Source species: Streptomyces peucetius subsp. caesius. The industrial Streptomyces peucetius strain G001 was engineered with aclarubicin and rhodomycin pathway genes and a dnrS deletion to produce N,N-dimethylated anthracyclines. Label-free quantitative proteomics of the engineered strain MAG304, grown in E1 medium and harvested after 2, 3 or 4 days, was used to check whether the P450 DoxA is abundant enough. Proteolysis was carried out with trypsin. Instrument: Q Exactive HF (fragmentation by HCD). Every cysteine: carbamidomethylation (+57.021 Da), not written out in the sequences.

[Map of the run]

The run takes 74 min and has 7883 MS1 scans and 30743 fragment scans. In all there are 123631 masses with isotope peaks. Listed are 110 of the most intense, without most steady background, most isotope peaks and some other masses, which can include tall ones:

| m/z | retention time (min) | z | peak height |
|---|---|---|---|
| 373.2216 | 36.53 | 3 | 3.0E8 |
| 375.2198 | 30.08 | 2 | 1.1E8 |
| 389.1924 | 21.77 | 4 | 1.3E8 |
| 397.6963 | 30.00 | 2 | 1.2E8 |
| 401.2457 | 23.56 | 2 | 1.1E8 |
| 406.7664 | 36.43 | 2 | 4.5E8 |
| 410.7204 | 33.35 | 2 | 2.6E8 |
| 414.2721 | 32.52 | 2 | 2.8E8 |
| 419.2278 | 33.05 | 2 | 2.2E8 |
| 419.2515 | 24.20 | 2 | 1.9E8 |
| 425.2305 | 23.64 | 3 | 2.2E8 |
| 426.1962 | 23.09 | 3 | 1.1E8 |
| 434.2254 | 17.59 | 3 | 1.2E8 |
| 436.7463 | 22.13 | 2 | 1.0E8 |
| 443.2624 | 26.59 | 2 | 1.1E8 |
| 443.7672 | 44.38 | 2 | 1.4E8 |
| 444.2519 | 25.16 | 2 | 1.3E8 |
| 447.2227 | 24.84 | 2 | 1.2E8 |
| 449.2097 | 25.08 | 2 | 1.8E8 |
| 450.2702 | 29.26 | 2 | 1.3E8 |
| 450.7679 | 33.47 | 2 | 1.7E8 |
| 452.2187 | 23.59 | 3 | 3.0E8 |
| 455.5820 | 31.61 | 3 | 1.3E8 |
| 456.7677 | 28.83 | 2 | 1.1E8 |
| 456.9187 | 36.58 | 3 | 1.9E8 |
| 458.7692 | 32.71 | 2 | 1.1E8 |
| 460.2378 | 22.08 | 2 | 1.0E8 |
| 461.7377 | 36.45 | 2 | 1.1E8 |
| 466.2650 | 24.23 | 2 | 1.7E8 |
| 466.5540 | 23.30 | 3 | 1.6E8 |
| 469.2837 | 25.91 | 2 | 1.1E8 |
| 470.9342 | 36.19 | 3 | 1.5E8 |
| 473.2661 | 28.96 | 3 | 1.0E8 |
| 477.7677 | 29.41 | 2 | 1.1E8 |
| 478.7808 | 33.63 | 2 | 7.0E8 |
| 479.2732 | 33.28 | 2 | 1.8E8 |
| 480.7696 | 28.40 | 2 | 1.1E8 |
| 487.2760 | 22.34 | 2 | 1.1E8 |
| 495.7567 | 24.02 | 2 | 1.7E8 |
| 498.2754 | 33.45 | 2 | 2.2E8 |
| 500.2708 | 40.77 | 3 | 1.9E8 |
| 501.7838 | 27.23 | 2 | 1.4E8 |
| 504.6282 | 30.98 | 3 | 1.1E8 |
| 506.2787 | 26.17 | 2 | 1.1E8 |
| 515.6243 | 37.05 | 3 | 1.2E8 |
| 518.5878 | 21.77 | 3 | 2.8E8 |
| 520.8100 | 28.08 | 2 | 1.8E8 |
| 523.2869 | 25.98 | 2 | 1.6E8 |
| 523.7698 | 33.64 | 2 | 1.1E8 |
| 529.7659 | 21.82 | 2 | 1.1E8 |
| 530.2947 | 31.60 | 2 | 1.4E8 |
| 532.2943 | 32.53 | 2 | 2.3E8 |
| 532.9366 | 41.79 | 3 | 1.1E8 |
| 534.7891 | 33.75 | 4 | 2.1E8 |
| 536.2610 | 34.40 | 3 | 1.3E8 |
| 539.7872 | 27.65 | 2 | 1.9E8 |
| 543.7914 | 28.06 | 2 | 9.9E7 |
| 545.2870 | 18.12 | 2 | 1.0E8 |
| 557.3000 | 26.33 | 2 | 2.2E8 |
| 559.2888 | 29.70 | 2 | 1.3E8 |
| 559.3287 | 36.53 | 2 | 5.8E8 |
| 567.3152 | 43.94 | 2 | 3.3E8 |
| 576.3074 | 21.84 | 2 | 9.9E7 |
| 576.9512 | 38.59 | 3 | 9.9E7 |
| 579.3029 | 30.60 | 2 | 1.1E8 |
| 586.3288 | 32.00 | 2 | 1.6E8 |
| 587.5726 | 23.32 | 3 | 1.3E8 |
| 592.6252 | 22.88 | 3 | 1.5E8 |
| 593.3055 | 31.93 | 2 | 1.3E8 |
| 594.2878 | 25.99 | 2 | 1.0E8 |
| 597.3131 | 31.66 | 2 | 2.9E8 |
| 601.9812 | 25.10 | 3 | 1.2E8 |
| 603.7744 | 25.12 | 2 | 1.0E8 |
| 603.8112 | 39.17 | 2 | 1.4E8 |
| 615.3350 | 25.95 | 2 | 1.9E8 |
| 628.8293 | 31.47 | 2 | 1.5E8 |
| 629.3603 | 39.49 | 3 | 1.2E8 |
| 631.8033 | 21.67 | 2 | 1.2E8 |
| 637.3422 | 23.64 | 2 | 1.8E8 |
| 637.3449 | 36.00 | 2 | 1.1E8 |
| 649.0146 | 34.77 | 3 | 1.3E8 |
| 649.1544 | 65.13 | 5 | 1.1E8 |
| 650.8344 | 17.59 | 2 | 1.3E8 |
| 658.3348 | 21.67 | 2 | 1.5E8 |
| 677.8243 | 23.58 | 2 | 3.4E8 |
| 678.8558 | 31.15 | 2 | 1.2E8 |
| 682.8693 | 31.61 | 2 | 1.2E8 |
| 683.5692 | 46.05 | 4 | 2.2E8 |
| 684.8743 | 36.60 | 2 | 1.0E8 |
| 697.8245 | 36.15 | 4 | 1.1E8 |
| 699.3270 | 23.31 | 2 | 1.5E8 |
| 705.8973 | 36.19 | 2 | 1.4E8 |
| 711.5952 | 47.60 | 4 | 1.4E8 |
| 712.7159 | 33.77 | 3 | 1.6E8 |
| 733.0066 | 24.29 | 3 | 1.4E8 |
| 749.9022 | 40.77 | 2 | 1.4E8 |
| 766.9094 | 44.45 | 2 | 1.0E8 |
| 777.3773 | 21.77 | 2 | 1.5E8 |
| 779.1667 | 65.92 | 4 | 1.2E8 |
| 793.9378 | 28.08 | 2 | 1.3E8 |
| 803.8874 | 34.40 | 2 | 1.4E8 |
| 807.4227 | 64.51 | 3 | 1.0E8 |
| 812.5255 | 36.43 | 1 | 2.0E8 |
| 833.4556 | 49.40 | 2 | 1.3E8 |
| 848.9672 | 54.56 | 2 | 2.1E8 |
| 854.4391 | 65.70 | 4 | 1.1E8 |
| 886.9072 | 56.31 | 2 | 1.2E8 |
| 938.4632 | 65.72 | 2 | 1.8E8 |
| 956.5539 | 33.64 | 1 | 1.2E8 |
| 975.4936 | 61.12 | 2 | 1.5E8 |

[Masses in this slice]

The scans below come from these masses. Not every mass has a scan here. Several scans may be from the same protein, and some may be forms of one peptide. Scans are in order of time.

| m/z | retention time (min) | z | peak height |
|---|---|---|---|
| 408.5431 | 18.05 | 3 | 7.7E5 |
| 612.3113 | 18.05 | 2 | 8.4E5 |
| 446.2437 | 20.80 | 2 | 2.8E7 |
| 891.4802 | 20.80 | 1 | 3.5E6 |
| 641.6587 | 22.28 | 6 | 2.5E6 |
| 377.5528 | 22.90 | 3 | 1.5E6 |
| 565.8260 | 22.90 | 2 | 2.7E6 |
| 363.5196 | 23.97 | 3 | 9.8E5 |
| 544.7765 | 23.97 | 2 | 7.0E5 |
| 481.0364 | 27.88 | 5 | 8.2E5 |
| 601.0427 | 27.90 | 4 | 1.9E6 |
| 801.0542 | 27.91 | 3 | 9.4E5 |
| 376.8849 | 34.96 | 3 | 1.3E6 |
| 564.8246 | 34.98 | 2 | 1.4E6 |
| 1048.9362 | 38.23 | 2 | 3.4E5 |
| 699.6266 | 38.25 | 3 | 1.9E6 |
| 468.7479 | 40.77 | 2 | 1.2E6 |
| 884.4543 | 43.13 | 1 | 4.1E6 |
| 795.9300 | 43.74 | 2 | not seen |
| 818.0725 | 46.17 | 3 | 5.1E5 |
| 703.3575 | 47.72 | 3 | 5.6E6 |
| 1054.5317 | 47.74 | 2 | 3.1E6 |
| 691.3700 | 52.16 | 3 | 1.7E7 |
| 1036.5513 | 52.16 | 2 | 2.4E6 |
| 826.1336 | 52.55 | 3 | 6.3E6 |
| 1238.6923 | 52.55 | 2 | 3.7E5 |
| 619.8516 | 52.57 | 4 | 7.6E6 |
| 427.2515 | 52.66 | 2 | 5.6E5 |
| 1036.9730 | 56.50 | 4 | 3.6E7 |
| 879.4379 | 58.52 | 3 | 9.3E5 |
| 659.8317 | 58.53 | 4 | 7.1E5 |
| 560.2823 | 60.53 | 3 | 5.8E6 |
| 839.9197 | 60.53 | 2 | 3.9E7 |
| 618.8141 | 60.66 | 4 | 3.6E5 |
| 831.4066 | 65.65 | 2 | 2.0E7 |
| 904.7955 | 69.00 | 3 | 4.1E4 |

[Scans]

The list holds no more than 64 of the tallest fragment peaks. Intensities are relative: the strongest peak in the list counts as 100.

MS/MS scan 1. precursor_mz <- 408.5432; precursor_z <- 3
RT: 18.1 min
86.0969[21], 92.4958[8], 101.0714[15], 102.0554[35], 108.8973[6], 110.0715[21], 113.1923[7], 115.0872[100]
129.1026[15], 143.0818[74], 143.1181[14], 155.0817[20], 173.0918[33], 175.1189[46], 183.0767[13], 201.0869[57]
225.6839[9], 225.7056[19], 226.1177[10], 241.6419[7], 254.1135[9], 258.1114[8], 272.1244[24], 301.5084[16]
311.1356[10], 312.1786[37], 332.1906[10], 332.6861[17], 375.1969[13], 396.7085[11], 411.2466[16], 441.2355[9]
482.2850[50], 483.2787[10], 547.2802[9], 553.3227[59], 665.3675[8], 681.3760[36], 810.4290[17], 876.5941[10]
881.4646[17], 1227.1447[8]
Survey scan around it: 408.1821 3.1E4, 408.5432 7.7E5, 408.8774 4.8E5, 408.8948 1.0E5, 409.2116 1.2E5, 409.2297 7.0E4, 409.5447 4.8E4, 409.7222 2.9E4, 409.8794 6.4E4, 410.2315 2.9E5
Marked peaks:
  175.1189 y1 +R
  312.1786 y2 +H
  411.2466 y3 +V
  482.2850 y4 +A
  241.6419 y4²⁺
  553.3227 y5 +A
  681.3760 y6 +Q
  810.4290 y7 +E
  881.4646 y8 +A
  441.2355 y8²⁺
  143.0818 b2 +AA
  272.1244 b3 +E
  332.6861 y6-NH3²⁺
  396.7085 y7-H2O²⁺
  254.1135 b3-H2O
  115.0872 a2
  173.0918 AE-CO internal
  183.0767 AE-H2O internal
  201.0869 AE internal
  258.1114 EQ internal
  101.0714 Imm-Q
  102.0554 Imm-E
  110.0715 Imm-H
Possible peptides: {"AAEAAEQAAVHR": 0.99}
Source protein: SPFH domain-containing protein (OGH68_19890, A0ABY6I940)

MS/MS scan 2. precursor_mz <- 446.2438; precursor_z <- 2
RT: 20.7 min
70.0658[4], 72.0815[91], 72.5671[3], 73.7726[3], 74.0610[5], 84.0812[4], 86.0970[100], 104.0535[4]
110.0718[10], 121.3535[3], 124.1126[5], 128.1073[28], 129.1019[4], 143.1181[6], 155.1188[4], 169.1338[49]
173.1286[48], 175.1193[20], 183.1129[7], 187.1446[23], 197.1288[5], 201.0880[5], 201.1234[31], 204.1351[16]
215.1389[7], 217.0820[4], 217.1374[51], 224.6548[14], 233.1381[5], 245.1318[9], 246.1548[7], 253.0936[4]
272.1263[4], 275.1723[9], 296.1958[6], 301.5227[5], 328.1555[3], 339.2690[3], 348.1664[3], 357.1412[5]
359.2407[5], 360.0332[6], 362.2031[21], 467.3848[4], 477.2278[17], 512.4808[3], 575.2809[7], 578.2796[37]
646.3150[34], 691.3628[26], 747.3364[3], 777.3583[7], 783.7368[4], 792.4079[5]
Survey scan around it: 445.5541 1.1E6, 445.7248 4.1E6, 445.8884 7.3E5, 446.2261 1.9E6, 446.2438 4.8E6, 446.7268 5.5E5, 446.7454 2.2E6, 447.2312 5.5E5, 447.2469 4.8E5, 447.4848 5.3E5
Marked peaks:
  204.1351 y2 +GK
  275.1723 y3 +A
  362.2031 y4 +S
  477.2278 y5 +D
  578.2796 y6 +T
  691.3628 y7 +I
  792.4079 y8 +T
  201.1234 b2 +VT
  129.1019 y1-H2O
  183.1129 b2-H2O
  296.1958 b3-H2O
  173.1286 a2
  187.1446 TI-CO internal
  197.1288 TI-H2O internal
  215.1389 TI internal
  217.0820 TD internal
  72.0815 Imm-V
  74.0610 Imm-T
  84.0812 Imm-K-NH3
  86.0970 Imm-L/I
Possible peptides: {"VTITDSAGK": 0.99}

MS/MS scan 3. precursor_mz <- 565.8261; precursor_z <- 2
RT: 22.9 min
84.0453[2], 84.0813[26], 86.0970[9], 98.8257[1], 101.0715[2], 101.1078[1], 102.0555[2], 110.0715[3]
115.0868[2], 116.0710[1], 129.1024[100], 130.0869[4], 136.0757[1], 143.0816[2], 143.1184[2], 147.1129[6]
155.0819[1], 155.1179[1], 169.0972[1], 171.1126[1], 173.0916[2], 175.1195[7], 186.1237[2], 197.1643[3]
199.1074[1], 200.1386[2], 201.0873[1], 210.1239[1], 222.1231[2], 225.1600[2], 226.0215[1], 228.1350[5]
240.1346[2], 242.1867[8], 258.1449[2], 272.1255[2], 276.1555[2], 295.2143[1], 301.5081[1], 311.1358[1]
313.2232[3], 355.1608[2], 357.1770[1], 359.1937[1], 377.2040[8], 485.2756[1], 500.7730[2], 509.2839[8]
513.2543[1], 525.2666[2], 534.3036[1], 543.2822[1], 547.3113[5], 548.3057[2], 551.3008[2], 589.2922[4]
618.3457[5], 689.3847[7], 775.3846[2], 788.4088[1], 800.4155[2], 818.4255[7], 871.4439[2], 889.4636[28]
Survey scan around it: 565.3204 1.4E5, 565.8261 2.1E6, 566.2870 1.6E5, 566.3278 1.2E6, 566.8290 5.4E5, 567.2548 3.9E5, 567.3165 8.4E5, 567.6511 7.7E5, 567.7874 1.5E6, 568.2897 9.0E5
Marked peaks:
  147.1129 y1 +K
  276.1555 y2 +E
  377.2040 y3 +T
  547.3113 y5 +GL
  618.3457 y6 +A
  689.3847 y7 +A
  818.4255 y8 +E
  889.4636 y9 +A
  509.2839 y10²⁺ +K
  242.1867 b2 +LK
  313.2232 b3 +A
  129.1024 y1-H2O
  130.0869 y1-NH3
  258.1449 y2-H2O
  359.1937 y3-H2O
  800.4155 y8-H2O
  500.7730 y10-NH3²⁺
  225.1600 b2-NH3
  295.2143 b3-H2O
  272.1255 AEA internal
  84.0453 Imm-E-H2O
  84.0813 Imm-K-NH3
  86.0970 Imm-L/I
  101.1078 Imm-K
  102.0555 Imm-E
Possible peptides: {"LKAEAAGLTEK": 0.99}
Source protein: SPFH domain-containing protein (OGH68_19890, A0ABY6I940)

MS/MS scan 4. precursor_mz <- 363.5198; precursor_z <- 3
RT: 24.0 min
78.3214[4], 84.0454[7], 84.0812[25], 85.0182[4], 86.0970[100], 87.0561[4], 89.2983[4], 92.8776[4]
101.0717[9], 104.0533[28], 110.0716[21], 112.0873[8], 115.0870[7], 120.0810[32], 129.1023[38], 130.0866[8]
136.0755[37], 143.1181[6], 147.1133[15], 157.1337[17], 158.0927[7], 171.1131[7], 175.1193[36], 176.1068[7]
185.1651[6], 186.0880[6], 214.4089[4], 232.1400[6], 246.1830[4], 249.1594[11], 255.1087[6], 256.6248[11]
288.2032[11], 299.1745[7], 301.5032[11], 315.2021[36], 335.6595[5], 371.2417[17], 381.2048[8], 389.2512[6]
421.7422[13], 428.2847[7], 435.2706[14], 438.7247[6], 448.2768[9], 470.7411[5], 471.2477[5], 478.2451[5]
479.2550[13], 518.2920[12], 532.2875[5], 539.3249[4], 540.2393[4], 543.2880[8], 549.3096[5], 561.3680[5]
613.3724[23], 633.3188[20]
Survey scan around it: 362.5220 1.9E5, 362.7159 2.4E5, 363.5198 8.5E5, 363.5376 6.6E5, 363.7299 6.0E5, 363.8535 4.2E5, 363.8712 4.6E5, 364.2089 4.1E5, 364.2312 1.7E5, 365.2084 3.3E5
Marked peaks:
  175.1193 y1 +R
  288.2032 y2 +L
  435.2706 y3 +F
  549.3096 y4 +N
  421.7422 y6²⁺ +RH
  479.2550 y7²⁺ +D
  540.2393 b4
  158.0927 y1-NH3
  532.2875 y4-NH3
  470.7411 y7-NH3²⁺
  86.0970 Imm-L/I
  87.0561 Imm-N
  104.0533 Imm-M
  110.0716 Imm-H
  112.0873 Imm-R-NH3
  120.0810 Imm-F
Possible peptides: {"MDRHNFLR": 0.99}

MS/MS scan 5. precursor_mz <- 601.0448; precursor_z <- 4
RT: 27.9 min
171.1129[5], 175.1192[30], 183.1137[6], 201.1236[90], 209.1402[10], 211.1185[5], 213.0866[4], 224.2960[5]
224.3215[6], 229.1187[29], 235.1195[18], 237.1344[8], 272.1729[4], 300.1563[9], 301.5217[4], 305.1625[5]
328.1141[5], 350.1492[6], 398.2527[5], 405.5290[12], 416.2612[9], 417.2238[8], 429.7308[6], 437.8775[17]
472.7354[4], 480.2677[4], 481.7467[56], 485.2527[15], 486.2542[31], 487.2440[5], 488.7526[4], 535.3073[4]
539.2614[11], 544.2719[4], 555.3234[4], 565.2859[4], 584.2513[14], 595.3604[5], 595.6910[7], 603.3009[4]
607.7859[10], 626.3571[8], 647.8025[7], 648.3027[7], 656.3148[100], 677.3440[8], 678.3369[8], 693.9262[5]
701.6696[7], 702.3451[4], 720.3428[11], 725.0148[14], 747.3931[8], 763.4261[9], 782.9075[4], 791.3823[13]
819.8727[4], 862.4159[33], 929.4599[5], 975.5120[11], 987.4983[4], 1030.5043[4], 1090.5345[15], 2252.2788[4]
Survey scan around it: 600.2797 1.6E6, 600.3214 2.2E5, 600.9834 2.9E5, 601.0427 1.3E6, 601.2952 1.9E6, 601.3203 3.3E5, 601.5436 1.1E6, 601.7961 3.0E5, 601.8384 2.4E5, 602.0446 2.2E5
Marked peaks:
  175.1192 y1 +R
  677.3440 y7
  417.2238 y8²⁺ +R
  481.7467 y9²⁺ +E
  539.2614 y10²⁺ +D
  607.7859 y11²⁺ +H
  405.5290 y11³⁺
  656.3148 y12²⁺ +P
  437.8775 y12³⁺
  819.8727 y15²⁺ +PDD
  725.0148 y20³⁺
  229.1187 b2 +DL
  300.1563 b3 +A
  626.3571 b6 +AVR
  763.4261 b7 +H
  975.5120 b9 +PD
  1090.5345 b10 +D
  720.3428 b13²⁺ +PHD
  472.7354 y9-H2O²⁺
  647.8025 y12-NH3²⁺
  201.1236 a2
  171.1129 AV internal
  213.0866 PD internal
  235.1195 HP internal
  328.1141 PDD internal
  350.1492 HPD internal
  398.2527 AAVR internal
  648.3027 y12-NH3²⁺+i
Possible peptides: {"DLAAVRHPDDPHDERSGMGLGR": 0.99}

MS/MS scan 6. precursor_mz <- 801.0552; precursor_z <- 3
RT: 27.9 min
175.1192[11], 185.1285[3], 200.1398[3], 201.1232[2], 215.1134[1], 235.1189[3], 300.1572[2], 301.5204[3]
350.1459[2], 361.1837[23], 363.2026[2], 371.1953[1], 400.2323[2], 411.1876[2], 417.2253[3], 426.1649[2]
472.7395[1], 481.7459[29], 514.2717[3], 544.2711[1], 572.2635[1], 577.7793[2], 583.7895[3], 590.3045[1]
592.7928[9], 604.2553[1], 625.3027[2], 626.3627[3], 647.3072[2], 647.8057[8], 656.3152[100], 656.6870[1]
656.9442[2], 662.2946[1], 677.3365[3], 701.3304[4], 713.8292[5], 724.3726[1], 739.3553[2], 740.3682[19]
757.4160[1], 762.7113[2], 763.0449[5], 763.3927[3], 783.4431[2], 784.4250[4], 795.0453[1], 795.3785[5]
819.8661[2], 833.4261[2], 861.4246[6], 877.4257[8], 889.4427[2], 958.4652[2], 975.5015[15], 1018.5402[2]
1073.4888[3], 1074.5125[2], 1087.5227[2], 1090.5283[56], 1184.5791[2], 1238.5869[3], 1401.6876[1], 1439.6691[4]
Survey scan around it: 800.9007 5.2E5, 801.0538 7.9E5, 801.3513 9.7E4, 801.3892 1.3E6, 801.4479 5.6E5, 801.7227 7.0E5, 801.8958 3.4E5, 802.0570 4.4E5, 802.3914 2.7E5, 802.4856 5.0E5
Same neutral mass as scan 5, in a different charge state and at about the same time. Shared peaks include scan 5's b9, b10, y1, y7, y8²⁺, y9²⁺, y12²⁺ and y15²⁺.
Marked peaks:
  175.1192 y1 +R
  590.3045 y6
  677.3365 y7 +S
  417.2253 y8²⁺ +R
  481.7459 y9²⁺ +E
  656.3152 y12²⁺ +PHD
  713.8292 y13²⁺ +D
  819.8661 y15²⁺ +PD
  762.7113 y21³⁺
  300.1572 b3 +DLA
  371.1953 b4 +A
  626.3627 b6 +VR
  975.5015 b9 +HPD
  1090.5283 b10 +D
  1439.6691 b13 +PHD
  215.1134 y2-NH3
  472.7395 y9-H2O²⁺
  647.3072 y12-H2O²⁺
  647.8057 y12-NH3²⁺
  201.1232 a2
  795.0453 parent-H2O³⁺
  795.3785 parent-NH3³⁺
  185.1285 LA internal
  235.1189 HP internal
  350.1459 HPD internal
  763.0449 y21³⁺+i
Possible peptides: {"DLAAVRHPDDPHDERSGMGLGR": 0.99}

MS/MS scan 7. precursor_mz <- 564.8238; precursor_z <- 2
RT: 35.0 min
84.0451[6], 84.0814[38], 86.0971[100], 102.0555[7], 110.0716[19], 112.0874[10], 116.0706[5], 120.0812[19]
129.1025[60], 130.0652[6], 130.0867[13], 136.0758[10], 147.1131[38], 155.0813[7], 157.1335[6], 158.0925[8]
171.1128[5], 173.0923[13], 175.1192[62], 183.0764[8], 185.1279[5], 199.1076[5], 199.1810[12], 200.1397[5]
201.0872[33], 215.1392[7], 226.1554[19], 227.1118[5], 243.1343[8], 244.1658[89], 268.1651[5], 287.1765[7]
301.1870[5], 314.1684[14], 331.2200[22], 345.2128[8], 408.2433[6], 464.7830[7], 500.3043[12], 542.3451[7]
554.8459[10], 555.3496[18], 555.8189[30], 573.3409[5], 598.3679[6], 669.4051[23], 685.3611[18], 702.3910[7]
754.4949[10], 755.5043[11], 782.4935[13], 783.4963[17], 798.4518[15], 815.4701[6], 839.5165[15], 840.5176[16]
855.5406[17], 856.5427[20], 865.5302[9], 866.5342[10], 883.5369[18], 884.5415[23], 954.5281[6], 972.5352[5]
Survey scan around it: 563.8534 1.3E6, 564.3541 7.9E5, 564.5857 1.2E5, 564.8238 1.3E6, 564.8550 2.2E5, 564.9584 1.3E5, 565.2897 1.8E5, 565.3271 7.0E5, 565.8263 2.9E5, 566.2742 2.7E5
Marked peaks:
  175.1192 y1 +R
  331.2200 y2 +R
  573.3409 y4 +LE
  287.1765 y4²⁺
  702.3910 y5 +E
  815.4701 y6 +L
  408.2433 y6²⁺
  464.7830 y7²⁺ +I
  500.3043 y8²⁺ +A
  201.0872 b2 +EA
  314.1684 b3 +I
  954.5281 b8
  158.0925 y1-NH3
  685.3611 y5-NH3
  798.4518 y6-NH3
  183.0764 b2-H2O
  102.0555 a1
  173.0923 a2
  555.8189 parent-H2O²⁺
  84.0451 Imm-E-H2O
  86.0971 Imm-L/I
  112.0874 Imm-R-NH3
Possible peptides: {"EAILELERR": 0.99}
Source protein: SPFH domain-containing protein (OGH68_19890, A0ABY6I940)
Likely co-fragmented peptide: SRALGIALTPK [z=2] - y1 147.1131, y2 244.1658, y3 345.2128, b6 598.3679, b7 669.4051, b8 782.4935, b9 883.5369

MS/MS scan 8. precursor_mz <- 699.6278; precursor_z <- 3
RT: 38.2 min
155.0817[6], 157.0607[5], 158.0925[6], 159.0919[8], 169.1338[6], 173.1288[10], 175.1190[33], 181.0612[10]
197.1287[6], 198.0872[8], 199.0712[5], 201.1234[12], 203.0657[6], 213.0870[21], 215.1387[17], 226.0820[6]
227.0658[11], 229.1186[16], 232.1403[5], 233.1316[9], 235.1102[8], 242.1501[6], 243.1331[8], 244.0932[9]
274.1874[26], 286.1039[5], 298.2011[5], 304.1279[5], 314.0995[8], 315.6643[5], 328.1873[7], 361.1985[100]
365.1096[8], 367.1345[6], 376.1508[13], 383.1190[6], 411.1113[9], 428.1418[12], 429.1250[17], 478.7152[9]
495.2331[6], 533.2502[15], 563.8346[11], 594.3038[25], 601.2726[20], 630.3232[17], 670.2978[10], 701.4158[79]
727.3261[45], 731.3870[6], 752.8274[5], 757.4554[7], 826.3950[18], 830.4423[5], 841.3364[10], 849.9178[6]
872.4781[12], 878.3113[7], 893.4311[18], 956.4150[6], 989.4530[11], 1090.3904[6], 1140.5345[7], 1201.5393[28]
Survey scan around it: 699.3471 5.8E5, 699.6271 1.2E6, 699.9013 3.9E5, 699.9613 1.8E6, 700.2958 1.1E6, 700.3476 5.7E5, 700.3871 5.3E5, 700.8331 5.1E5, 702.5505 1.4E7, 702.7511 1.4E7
Marked peaks:
  175.1190 y1 +R
  361.1985 y2 +W
  533.2502 y4 +GD
  727.3261 y6 +GH
  826.3950 y7 +V
  989.4530 y8 +Y
  495.2331 y8²⁺
  1201.5393 y10 +PD
  601.2726 y10²⁺
  752.8274 y13²⁺ +SSE
  244.0932 b2 +QD
  158.0925 y1-NH3
  226.0820 b2-H2O
  227.0658 b2-NH3
  314.0995 b3-NH3
  428.1418 b4-H2O
  429.1250 b4-NH3
  878.3113 b8-H2O
  1090.3904 b10-H2O
  203.0657 DS internal
  213.0870 PD internal
  367.1345 GHGD internal
  376.1508 PDY internal
  159.0919 Imm-W
Possible peptides: {"QDSDFSSEPDYVGHGDWR": 0.99}

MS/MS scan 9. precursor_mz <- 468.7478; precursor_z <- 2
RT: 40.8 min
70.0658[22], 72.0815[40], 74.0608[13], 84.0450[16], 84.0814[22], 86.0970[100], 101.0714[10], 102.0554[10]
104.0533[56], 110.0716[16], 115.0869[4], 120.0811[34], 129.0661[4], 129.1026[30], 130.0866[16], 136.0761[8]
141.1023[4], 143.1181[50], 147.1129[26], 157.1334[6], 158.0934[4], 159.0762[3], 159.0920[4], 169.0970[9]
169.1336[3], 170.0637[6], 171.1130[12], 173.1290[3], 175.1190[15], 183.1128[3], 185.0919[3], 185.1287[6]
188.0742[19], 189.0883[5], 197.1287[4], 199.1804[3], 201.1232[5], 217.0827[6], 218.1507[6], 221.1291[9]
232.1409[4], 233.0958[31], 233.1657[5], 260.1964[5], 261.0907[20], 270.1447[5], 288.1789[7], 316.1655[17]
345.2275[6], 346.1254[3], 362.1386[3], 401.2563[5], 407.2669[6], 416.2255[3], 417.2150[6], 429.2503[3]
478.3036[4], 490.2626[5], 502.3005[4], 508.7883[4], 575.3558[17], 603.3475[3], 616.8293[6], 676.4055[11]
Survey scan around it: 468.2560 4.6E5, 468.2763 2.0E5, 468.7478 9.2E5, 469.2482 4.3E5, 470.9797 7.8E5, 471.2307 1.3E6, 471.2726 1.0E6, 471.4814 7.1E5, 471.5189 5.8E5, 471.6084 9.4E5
Marked peaks:
  147.1129 y1 +K
  260.1964 y2 +I
  407.2669 y3 +F
  478.3036 y4 +A
  575.3558 y5 +P
  288.1789 y5²⁺
  676.4055 y6 +T
  261.0907 b2 +ME
  362.1386 b3 +T
  129.1026 y1-H2O
  130.0866 y1-NH3
  233.0958 a2
  141.1023 PA-CO internal
  169.0970 PA internal
  270.1447 TPA internal
  316.1655 PAF internal
  417.2150 TPAF internal
  429.2503 PAFI internal
  70.0658 Imm-P
  74.0608 Imm-T
  84.0450 Imm-E-H2O
  84.0814 Imm-K-NH3
  86.0970 Imm-L/I
  102.0554 Imm-E
  104.0533 Imm-M
  120.0811 Imm-F
Possible peptides: {"METPAFIK": 0.99}

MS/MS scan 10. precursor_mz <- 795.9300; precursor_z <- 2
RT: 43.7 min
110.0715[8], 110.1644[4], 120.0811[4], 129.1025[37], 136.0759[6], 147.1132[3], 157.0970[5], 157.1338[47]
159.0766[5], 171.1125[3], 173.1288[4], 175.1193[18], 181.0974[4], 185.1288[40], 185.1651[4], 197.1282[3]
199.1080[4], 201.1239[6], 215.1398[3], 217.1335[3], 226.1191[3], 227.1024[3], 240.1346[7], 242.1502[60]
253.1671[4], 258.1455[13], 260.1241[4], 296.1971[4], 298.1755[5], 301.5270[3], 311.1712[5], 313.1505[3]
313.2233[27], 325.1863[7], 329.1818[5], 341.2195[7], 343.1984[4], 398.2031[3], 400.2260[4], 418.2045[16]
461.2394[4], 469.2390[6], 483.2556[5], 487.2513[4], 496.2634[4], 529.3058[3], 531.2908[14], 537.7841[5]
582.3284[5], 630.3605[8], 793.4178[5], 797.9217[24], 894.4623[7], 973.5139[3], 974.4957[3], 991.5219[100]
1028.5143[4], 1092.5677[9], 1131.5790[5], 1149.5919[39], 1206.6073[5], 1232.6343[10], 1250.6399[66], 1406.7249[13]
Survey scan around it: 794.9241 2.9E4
Marked peaks:
  175.1193 y1 +R
  418.2045 y4 +GGE
  531.2908 y5 +I
  630.3605 y6 +V
  793.4178 y7 +Y
  894.4623 y8 +T
  991.5219 y9 +P
  496.2634 y9²⁺
  1092.5677 y10 +T
  1149.5919 y11 +G
  1250.6399 y12 +T
  1406.7249 y14 +GV
  185.1288 b2 +AI
  242.1502 b3 +G
  341.2195 b4 +V
  973.5139 y9-H2O
  974.4957 y9-NH3
  537.7841 y10-H2O²⁺
  1131.5790 y11-H2O
  1232.6343 y12-H2O
  582.3284 b7-H2O
  157.1338 a2
  313.2233 a4
  129.1025 GV-CO internal
  157.0970 GV internal
  159.0766 TG internal
  171.1125 IG internal
  173.1288 VT-CO internal
  181.0974 TP-H2O internal
  199.1080 TP internal
  201.1239 VT internal
  240.1346 GVT-H2O internal
  258.1455 GVT internal
  260.1241 TGT internal
  461.2394 PTYV internal
  136.0759 Imm-Y
Possible peptides: {"AIGVTGTPTYVIGGER": 0.99}

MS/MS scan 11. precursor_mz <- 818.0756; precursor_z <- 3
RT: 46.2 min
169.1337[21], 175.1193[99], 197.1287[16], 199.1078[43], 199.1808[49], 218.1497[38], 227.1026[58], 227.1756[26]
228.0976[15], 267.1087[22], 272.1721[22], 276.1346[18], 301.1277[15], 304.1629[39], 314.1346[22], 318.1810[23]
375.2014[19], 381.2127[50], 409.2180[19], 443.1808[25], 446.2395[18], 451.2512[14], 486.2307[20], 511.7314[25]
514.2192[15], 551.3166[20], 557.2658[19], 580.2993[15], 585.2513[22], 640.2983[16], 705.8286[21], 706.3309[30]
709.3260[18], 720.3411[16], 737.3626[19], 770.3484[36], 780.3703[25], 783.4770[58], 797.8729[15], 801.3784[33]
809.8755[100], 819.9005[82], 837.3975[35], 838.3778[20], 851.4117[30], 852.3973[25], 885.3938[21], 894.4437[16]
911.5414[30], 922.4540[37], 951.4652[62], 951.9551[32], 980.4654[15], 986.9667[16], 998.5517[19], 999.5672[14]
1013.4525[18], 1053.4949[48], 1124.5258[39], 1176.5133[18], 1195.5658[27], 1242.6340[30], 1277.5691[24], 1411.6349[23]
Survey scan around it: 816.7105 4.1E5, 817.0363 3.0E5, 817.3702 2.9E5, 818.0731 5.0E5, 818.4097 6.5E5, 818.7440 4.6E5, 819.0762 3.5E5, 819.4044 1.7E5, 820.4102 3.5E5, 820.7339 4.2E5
Marked peaks:
  175.1193 y1 +R
  304.1629 y2 +E
  783.4770 y7
  911.5414 y9 +GA
  998.5517 y10 +S
  1242.6340 y12 +DE
  511.7314 b10-H2O²⁺
Possible peptides: {"QSHDGELSVSAVDESGAPVLAVER": 0.80, "something else": 0.20}

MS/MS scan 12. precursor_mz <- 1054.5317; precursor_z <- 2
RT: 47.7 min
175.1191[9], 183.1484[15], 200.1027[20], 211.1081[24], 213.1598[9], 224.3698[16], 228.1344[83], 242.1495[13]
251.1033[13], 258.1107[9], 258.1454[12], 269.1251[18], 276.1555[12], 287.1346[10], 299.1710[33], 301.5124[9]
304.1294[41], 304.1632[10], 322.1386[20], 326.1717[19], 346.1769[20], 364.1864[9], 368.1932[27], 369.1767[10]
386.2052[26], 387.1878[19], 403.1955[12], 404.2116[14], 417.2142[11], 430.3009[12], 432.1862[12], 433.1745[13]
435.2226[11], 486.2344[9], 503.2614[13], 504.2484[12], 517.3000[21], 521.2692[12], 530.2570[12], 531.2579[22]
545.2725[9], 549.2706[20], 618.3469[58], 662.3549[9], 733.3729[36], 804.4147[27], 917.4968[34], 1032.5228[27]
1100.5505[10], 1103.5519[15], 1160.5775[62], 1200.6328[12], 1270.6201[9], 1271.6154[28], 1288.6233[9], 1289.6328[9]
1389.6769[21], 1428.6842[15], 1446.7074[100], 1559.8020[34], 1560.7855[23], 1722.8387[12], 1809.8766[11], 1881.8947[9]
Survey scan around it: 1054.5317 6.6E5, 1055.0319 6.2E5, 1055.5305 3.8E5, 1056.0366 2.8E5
Marked peaks:
  276.1555 y2 +EK
  404.2116 y3 +Q
  517.3000 y4 +L
  618.3469 y5 +T
  733.3729 y6 +D
  804.4147 y7 +A
  917.4968 y8 +L
  1032.5228 y9 +D
  1103.5519 y10 +A
  1160.5775 y11 +G
  1288.6233 y12 +Q
  1389.6769 y13 +T
  1446.7074 y14 +G
  1559.8020 y15 +I
  1722.8387 y16 +Y
  1809.8766 y17 +S
  228.1344 b2 +VQ
  299.1710 b3 +A
  386.2052 b4 +S
  549.2706 b5 +Y
  662.3549 b6 +I
  258.1454 y2-H2O
  387.1878 y3-NH3
  1270.6201 y12-H2O
  1271.6154 y12-NH3
  1428.6842 y14-H2O
  211.1081 b2-NH3
  368.1932 b4-H2O
  369.1767 b4-NH3
  531.2579 b5-H2O
  521.2692 a5
  200.1027 QA internal
  242.1495 LQ internal
  251.1033 SY internal
  258.1107 QE internal
  269.1251 QAS-H2O internal
  287.1346 QAS internal
  304.1294 ASY-H2O internal
  322.1386 ASY internal
  346.1769 SYI-H2O internal
  364.1864 SYI internal
  435.2226 ASYI internal
  1289.6328 y12+i
Possible peptides: {"VQASYIGTQGADLADTLQEK": 0.99}

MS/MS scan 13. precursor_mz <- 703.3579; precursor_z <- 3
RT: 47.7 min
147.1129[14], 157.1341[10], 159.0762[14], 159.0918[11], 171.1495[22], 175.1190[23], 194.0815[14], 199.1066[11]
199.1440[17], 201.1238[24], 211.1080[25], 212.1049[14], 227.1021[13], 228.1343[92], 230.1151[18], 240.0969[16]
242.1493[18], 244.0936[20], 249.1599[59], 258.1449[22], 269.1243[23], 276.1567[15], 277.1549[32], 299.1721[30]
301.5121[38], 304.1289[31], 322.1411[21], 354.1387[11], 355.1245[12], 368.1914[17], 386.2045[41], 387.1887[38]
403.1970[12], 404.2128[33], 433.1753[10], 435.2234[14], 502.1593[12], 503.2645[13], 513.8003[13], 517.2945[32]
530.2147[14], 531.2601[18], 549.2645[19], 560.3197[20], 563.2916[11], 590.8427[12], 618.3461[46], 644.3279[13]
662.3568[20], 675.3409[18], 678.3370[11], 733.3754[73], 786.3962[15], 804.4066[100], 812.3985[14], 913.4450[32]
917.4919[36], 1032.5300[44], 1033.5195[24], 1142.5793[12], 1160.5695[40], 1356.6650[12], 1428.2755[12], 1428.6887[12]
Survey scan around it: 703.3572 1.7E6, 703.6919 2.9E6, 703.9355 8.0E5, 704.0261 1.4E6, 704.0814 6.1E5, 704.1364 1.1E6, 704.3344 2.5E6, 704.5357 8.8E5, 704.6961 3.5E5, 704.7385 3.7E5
Same neutral mass as scan 12, at another charge and at about the same time. Recurring here: that scan's y3, y4, y5, y6, y7, y8, y9 and y11.
Marked peaks:
  147.1129 y1 +K
  276.1567 y2 +E
  404.2128 y3 +Q
  517.2945 y4 +L
  618.3461 y5 +T
  733.3754 y6 +D
  804.4066 y7 +A
  917.4919 y8 +L
  1032.5300 y9 +D
  1160.5695 y11 +GA
  228.1343 b2 +VQ
  299.1721 b3 +A
  386.2045 b4 +S
  549.2645 b5 +Y
  662.3568 b6 +I
  258.1449 y2-H2O
  387.1887 y3-NH3
  786.3962 y7-H2O
  1142.5793 y11-H2O
  1428.6887 y14-H2O
  211.1080 b2-NH3
  368.1914 b4-H2O
  531.2601 b5-H2O
  644.3279 b6-H2O
  159.0762 AS internal
  212.1049 TQ-H2O internal
  230.1151 TQ internal
  242.1493 LQ internal
  244.0936 GAD internal
  249.1599 YI-CO internal
  277.1549 YI internal
  304.1289 ASY-H2O internal
  322.1411 ASY internal
  435.2234 ASYI internal
Possible peptides: {"VQASYIGTQGADLADTLQEK": 0.99}

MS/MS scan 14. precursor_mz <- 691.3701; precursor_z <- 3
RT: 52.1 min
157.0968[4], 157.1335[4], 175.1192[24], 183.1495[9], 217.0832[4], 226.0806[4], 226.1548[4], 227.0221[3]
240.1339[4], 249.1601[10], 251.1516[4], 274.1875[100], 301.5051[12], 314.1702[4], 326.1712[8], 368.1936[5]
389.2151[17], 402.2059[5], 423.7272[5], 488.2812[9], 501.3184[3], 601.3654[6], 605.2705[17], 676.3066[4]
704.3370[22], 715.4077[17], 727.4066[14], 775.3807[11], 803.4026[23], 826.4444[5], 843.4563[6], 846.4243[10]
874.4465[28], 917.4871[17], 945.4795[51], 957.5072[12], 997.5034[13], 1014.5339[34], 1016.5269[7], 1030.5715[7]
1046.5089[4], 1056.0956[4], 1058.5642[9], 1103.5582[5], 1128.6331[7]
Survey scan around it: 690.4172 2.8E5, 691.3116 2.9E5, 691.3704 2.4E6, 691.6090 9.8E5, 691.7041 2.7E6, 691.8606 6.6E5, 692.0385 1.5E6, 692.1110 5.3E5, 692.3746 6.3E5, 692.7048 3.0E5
Marked peaks:
  175.1192 y1 +R
  274.1875 y2 +V
  389.2151 y3 +D
  488.2812 y4 +V
  601.3654 y5 +L
  715.4077 y6 +N
  957.5072 y8 +NQ
  1014.5339 y9 +G
  605.2705 b5
  704.3370 b6 +V
  803.4026 b7 +V
  402.2059 b7²⁺
  874.4465 b8 +A
  945.4795 b9 +A
  1058.5642 b10 +I
  826.4444 y7-NH3
  997.5034 y9-NH3
  917.4871 a9
  1030.5715 a10
  314.1702 DVV internal
Possible peptides: {"AFRDDVVAAIGNQNLVDVR": 0.99}

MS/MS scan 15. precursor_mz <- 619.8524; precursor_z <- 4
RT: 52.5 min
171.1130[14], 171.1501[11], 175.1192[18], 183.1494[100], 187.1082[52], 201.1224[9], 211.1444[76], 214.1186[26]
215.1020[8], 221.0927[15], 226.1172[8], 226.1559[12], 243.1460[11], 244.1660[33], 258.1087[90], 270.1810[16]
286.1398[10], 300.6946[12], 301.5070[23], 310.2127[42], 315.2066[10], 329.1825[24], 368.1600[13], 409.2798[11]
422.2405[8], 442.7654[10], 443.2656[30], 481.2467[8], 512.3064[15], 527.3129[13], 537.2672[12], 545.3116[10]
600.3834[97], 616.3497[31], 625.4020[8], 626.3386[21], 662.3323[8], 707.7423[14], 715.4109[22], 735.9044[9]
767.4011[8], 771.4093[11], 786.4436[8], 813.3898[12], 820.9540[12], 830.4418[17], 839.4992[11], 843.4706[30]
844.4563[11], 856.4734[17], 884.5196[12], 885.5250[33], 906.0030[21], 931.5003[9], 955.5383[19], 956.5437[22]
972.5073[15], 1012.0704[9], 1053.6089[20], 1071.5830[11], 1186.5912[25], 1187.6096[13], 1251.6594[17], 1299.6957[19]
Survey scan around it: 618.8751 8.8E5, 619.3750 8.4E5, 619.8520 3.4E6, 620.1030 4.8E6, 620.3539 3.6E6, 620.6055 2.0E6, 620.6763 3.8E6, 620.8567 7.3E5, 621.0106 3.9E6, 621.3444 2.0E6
Marked peaks:
  175.1192 y1 +R
  600.3834 y5
  300.6946 y5²⁺
  715.4109 y6 +D
  786.4436 y7 +A
  843.4706 y8 +G
  422.2405 y8²⁺
  972.5073 y9 +E
  1071.5830 y10 +V
  1186.5912 y11 +D
  1299.6957 y12 +I
  771.4093 y14²⁺ +NK
  820.9540 y15²⁺ +V
  856.4734 y16²⁺ +A
  906.0030 y17²⁺ +V
  955.5383 y18²⁺ +V
  1012.0704 y19²⁺ +I
  258.1087 b3 +AAD
  270.1810 VVA internal
  286.1398 ADV internal
  310.2127 VPI internal
  409.2798 VPIV internal
Possible peptides: {"AADVPIVVAVNKIDVEGADPTKVR": 0.99}
Likely co-fragmented peptide: YGFIKPPAGVDVAMVAPK [z=3] - b2 221.0927, y2 244.1660, b3 368.1600, b4 481.2467, y5 545.3116, y6 616.3497, y8 830.4418, b9 931.5003

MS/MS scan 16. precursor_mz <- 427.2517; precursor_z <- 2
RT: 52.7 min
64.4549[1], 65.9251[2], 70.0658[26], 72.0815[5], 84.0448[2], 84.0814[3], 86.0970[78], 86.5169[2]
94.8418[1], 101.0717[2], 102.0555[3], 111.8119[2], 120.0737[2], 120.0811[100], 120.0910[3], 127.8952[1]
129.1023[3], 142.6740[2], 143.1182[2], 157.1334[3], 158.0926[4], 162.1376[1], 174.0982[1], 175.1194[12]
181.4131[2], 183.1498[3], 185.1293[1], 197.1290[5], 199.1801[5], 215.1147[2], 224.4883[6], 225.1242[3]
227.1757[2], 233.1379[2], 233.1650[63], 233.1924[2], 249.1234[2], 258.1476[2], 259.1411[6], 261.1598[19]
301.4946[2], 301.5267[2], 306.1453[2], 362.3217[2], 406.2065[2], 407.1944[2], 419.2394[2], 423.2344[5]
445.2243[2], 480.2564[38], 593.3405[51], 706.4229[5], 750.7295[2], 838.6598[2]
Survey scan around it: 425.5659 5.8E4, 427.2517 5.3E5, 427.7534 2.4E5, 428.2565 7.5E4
Marked peaks:
  175.1194 y1 +R
  423.2344 y3 +FT
  480.2564 y4 +G
  593.3405 y5 +L
  706.4229 y6 +L
  261.1598 b2 +FL
  158.0926 y1-NH3
  259.1411 y2-NH3
  406.2065 y3-NH3
  233.1650 a2
  199.1801 LL-CO internal
  227.1757 LL internal
  249.1234 FT internal
  306.1453 GFT internal
  86.0970 Imm-L/I
  120.0811 Imm-F
Possible peptides: {"FLLGFTR": 0.99}

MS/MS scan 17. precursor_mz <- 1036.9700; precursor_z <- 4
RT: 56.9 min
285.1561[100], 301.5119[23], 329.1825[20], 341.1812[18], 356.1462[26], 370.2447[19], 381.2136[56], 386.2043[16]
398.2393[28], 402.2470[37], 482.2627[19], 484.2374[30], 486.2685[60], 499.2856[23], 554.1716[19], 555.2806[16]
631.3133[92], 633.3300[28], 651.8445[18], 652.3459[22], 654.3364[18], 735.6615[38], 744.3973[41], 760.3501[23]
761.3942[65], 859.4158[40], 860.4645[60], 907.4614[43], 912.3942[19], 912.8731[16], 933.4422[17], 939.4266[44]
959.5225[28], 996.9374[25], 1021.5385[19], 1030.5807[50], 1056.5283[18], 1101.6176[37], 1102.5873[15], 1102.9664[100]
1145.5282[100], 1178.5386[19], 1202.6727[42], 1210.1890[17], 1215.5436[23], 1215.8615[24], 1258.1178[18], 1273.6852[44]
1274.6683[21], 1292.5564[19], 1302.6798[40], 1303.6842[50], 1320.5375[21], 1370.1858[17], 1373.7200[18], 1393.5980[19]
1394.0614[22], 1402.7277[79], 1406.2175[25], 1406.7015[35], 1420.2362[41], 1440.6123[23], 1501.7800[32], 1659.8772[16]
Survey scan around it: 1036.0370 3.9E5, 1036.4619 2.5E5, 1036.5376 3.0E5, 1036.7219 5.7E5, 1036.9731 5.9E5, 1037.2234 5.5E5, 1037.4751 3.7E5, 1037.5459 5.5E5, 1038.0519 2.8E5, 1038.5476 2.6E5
Marked peaks: -
Possible peptides: no confident match

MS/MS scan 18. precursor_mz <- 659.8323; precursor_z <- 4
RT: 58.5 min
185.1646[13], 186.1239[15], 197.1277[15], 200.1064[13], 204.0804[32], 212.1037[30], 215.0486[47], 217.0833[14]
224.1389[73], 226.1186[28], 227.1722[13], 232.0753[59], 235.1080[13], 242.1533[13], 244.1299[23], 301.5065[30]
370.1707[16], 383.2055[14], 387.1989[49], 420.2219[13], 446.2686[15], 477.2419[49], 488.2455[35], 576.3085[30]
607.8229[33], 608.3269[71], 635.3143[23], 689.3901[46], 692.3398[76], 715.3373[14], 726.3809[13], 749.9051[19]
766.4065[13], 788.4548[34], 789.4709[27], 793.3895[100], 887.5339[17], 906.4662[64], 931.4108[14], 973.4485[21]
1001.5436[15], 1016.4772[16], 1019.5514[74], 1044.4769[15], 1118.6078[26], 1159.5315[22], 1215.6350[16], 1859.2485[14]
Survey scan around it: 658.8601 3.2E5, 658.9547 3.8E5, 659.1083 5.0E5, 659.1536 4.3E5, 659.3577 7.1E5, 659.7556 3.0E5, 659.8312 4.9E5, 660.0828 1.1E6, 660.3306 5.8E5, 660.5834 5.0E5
Marked peaks:
  387.1989 y3 +PDR
  488.2455 y4 +T
  635.3143 y5 +F
  692.3398 y6 +G
  793.3895 y7 +T
  906.4662 y8 +L
  1019.5514 y9 +L
  232.0753 b2 +AC
  370.1707 y3-NH3
  1001.5436 y9-H2O
  204.0804 a2
Possible peptides: {"ACADTGRDVSELDKVLLTGFTPDR": 0.90}

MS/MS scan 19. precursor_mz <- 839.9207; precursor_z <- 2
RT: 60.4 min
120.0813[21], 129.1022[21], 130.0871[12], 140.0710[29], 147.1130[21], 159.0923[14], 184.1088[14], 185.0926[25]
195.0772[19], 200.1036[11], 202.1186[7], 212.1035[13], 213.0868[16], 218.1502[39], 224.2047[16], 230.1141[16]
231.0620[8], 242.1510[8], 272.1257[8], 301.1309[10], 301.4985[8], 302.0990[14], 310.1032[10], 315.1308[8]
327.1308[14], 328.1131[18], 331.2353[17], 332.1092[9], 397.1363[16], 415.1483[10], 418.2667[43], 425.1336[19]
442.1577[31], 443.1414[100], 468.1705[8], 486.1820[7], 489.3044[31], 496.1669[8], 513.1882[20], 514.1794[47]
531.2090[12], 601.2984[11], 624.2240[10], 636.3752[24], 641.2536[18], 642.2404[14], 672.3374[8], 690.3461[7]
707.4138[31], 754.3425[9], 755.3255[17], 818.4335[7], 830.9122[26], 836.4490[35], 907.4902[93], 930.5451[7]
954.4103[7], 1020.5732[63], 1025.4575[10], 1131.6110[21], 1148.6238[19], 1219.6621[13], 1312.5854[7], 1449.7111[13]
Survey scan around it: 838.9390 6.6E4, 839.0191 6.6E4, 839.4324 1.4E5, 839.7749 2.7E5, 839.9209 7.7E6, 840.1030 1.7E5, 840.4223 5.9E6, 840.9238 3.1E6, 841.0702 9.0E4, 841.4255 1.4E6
Marked peaks:
  147.1130 y1 +K
  218.1502 y2 +A
  331.2353 y3 +L
  418.2667 y4 +S
  489.3044 y5 +A
  636.3752 y6 +F
  707.4138 y7 +A
  836.4490 y8 +E
  907.4902 y9 +A
  1020.5732 y10 +L
  1148.6238 y11 +Q
  1219.6621 y12 +A
  1449.7111 y14 +DD
  230.1141 b2 +QT
  531.2090 b5 +DDA
  129.1022 y1-H2O
  130.0871 y1-NH3
  818.4335 y8-H2O
  1131.6110 y11-NH3
  212.1035 b2-H2O
  213.0868 b2-NH3
  327.1308 b3-H2O
  328.1131 b3-NH3
  442.1577 b4-H2O
  443.1414 b4-NH3
  513.1882 b5-H2O
  514.1794 b5-NH3
  641.2536 b6-H2O
  642.2404 b6-NH3
  754.3425 b7-H2O
  755.3255 b7-NH3
  954.4103 b9-H2O
  1025.4575 b10-H2O
  202.1186 a2
  830.9122 parent-H2O²⁺
  200.1036 AQ internal
  231.0620 DD internal
  242.1510 QL internal
  272.1257 AEA internal
  302.0990 DDA internal
  315.1308 DAQ internal
  332.1092 TDD internal
  120.0813 Imm-F
Possible peptides: {"QTDDAQLAEAFASLAK": 0.99}

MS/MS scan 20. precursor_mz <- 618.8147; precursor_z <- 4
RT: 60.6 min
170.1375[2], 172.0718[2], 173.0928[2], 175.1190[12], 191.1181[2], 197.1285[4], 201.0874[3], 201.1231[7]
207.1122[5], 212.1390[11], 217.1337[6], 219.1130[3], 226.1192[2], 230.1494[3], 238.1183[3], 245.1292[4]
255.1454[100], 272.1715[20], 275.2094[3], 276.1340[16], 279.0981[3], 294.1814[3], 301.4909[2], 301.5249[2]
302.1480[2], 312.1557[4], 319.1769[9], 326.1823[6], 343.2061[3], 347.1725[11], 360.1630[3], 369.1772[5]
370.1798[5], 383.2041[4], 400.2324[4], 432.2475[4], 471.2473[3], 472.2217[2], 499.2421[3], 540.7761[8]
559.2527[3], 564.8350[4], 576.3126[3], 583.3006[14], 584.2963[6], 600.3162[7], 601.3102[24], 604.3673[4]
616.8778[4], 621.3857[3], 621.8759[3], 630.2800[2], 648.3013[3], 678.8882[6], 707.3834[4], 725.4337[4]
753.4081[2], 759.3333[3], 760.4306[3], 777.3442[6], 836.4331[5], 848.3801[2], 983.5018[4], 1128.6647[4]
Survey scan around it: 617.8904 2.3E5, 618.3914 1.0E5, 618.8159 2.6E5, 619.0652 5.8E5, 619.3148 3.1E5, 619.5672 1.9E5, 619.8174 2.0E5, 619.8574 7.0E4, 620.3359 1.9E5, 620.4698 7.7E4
Marked peaks: -
Possible peptides: no confident match

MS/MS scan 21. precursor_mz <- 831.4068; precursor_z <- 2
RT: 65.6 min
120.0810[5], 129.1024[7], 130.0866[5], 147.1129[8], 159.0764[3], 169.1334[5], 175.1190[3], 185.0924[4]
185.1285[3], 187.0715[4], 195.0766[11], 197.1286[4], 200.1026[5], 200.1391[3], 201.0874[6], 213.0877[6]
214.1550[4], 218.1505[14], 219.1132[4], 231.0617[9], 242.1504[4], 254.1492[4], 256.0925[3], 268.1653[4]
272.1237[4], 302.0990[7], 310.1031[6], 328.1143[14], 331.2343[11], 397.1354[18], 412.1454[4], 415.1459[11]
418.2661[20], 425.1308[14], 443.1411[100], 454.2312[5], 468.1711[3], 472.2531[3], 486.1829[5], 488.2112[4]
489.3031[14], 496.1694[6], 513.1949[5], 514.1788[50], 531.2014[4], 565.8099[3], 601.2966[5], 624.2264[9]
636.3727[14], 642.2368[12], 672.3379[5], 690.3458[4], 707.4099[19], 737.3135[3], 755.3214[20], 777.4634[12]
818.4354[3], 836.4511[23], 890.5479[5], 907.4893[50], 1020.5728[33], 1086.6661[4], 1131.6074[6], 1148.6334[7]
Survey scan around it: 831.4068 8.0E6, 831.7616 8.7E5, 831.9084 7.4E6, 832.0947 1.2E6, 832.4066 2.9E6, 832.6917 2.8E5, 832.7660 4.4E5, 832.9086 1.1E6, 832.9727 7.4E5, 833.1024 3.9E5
Against scan 19, the neutral mass is about 17.03 Da lighter. Recurring here: that scan's y4, y5, y6, y7, y8, y9, y10 and y11. Moved by the same mass: scan 19's b2 to 213.0877, b5 to 514.1788.
Marked peaks:
  147.1129 y1 +K
  218.1505 y2 +A
  331.2343 y3 +L
  418.2661 y4 +S
  489.3031 y5 +A
  636.3727 y6 +F
  707.4099 y7 +A
  836.4511 y8 +E
  907.4893 y9 +A
  1020.5728 y10 +L
  1148.6334 y11 +Q
  213.0877 b2 +[-17.0265]-QT
  328.1143 b3 +D
  443.1411 b4 +D
  514.1788 b5 +A
  642.2368 b6 +Q
  755.3214 b7 +L
  129.1024 y1-H2O
  130.0866 y1-NH3
  200.1391 y2-H2O
  818.4354 y8-H2O
  1131.6074 y11-NH3
  565.8099 y11-H2O²⁺
  195.0766 b2-H2O
  310.1031 b3-H2O
  425.1308 b4-H2O
  496.1694 b5-H2O
  624.2264 b6-H2O
  737.3135 b7-H2O
  185.0924 a2
  415.1459 a4
  486.1829 a5
  159.0764 AS internal
  185.1285 LA internal
  187.0715 DA internal
  200.1026 AQ internal
  201.0874 AE internal
  214.1550 QL-CO internal
  219.1132 AF internal
  231.0617 DD internal
  242.1504 QL internal
  272.1237 AEA internal
  302.0990 DDA internal
  120.0810 Imm-F
Possible peptides: {"[-17.0265]-QTDDAQLAEAFASLAK": 0.99}

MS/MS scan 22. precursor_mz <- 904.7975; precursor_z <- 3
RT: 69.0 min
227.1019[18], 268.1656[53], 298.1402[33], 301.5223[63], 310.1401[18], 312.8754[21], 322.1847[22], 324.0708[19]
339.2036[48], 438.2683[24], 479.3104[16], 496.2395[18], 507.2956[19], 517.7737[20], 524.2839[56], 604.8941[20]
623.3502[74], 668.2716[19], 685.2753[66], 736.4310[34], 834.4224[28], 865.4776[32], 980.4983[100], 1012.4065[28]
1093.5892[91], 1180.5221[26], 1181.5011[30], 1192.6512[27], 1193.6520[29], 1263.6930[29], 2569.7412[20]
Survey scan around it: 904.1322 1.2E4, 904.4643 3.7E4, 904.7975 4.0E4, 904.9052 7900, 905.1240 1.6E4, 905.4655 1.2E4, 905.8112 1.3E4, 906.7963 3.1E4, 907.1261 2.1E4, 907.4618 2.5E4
Marked peaks:
  322.1847 y2 +FR
  524.2839 y4 +TT
  623.3502 y5 +V
  736.4310 y6 +L
  865.4776 y7 +E
  980.4983 y8 +D
  1093.5892 y9 +L
  1192.6512 y10 +V
  1263.6930 y11 +A
  685.2753 b7
  1012.4065 b10 +PTE
  1180.5221 b12 +PA
  227.1019 PE internal
  268.1656 PGL internal
  298.1402 PEA internal
  339.2036 APGL internal
  438.2683 PGLAV internal
  496.2395 PEAPT internal
  1193.6520 y10+i
Possible peptides: {"QSGDPEAPTEPAPGLAVLDELVTTFR selected as M+2": 0.90}

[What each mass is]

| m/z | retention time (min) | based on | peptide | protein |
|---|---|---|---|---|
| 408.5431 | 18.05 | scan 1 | AAEAAEQAAVHR | SPFH domain-containing protein (A0ABY6I940) |
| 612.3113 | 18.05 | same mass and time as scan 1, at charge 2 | AAEAAEQAAVHR | SPFH domain-containing protein (A0ABY6I940) |
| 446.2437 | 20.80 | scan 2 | VTITDSAGK | - |
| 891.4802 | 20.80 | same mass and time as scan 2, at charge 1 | VTITDSAGK | - |
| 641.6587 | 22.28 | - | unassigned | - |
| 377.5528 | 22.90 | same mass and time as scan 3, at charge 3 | LKAEAAGLTEK | SPFH domain-containing protein (A0ABY6I940) |
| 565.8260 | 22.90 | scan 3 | LKAEAAGLTEK | SPFH domain-containing protein (A0ABY6I940) |
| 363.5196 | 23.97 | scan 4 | MDRHNFLR | - |
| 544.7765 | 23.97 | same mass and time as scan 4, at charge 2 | MDRHNFLR | - |
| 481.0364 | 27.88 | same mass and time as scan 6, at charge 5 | DLAAVRHPDDPHDERSGMGLGR | - |
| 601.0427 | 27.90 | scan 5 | DLAAVRHPDDPHDERSGMGLGR | - |
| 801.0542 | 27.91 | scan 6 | DLAAVRHPDDPHDERSGMGLGR | - |
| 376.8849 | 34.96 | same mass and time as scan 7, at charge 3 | EAILELERR | SPFH domain-containing protein (A0ABY6I940) |
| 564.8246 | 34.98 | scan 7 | EAILELERR | SPFH domain-containing protein (A0ABY6I940) |
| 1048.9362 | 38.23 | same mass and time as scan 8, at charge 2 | QDSDFSSEPDYVGHGDWR | - |
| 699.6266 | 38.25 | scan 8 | QDSDFSSEPDYVGHGDWR | - |
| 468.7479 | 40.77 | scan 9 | METPAFIK | - |
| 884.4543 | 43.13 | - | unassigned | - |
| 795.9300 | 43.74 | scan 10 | AIGVTGTPTYVIGGER | - |
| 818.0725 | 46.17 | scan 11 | QSHDGELSVSAVDESGAPVLAVER (uncertain) | - |
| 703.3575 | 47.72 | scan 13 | VQASYIGTQGADLADTLQEK | - |
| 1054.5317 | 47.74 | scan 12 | VQASYIGTQGADLADTLQEK | - |
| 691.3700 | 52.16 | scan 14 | AFRDDVVAAIGNQNLVDVR | - |
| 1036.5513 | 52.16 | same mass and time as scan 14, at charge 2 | AFRDDVVAAIGNQNLVDVR | - |
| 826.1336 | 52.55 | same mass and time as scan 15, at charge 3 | AADVPIVVAVNKIDVEGADPTKVR | - |
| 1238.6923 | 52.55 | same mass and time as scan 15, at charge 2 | AADVPIVVAVNKIDVEGADPTKVR | - |
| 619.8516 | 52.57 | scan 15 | AADVPIVVAVNKIDVEGADPTKVR | - |
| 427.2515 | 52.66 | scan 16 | FLLGFTR | - |
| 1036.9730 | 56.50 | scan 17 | unassigned | - |
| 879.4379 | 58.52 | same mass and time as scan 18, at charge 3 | ACADTGRDVSELDKVLLTGFTPDR | - |
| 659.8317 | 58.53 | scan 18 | ACADTGRDVSELDKVLLTGFTPDR | - |
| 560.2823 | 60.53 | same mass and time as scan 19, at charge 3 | QTDDAQLAEAFASLAK | - |
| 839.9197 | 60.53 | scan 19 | QTDDAQLAEAFASLAK | - |
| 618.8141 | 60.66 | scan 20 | unassigned | - |
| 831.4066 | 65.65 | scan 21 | [-17.0265]-QTDDAQLAEAFASLAK | - |
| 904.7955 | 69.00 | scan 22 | QSGDPEAPTEPAPGLAVLDELVTTFR selected as M+2 | - |

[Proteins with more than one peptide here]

- Scans 1, 3 and 7: 3 peptides of SPFH domain-containing protein (OGH68_19890, A0ABY6I940). These scans cover residues 235-243, 405-416 and 504-514 of its 703 residues.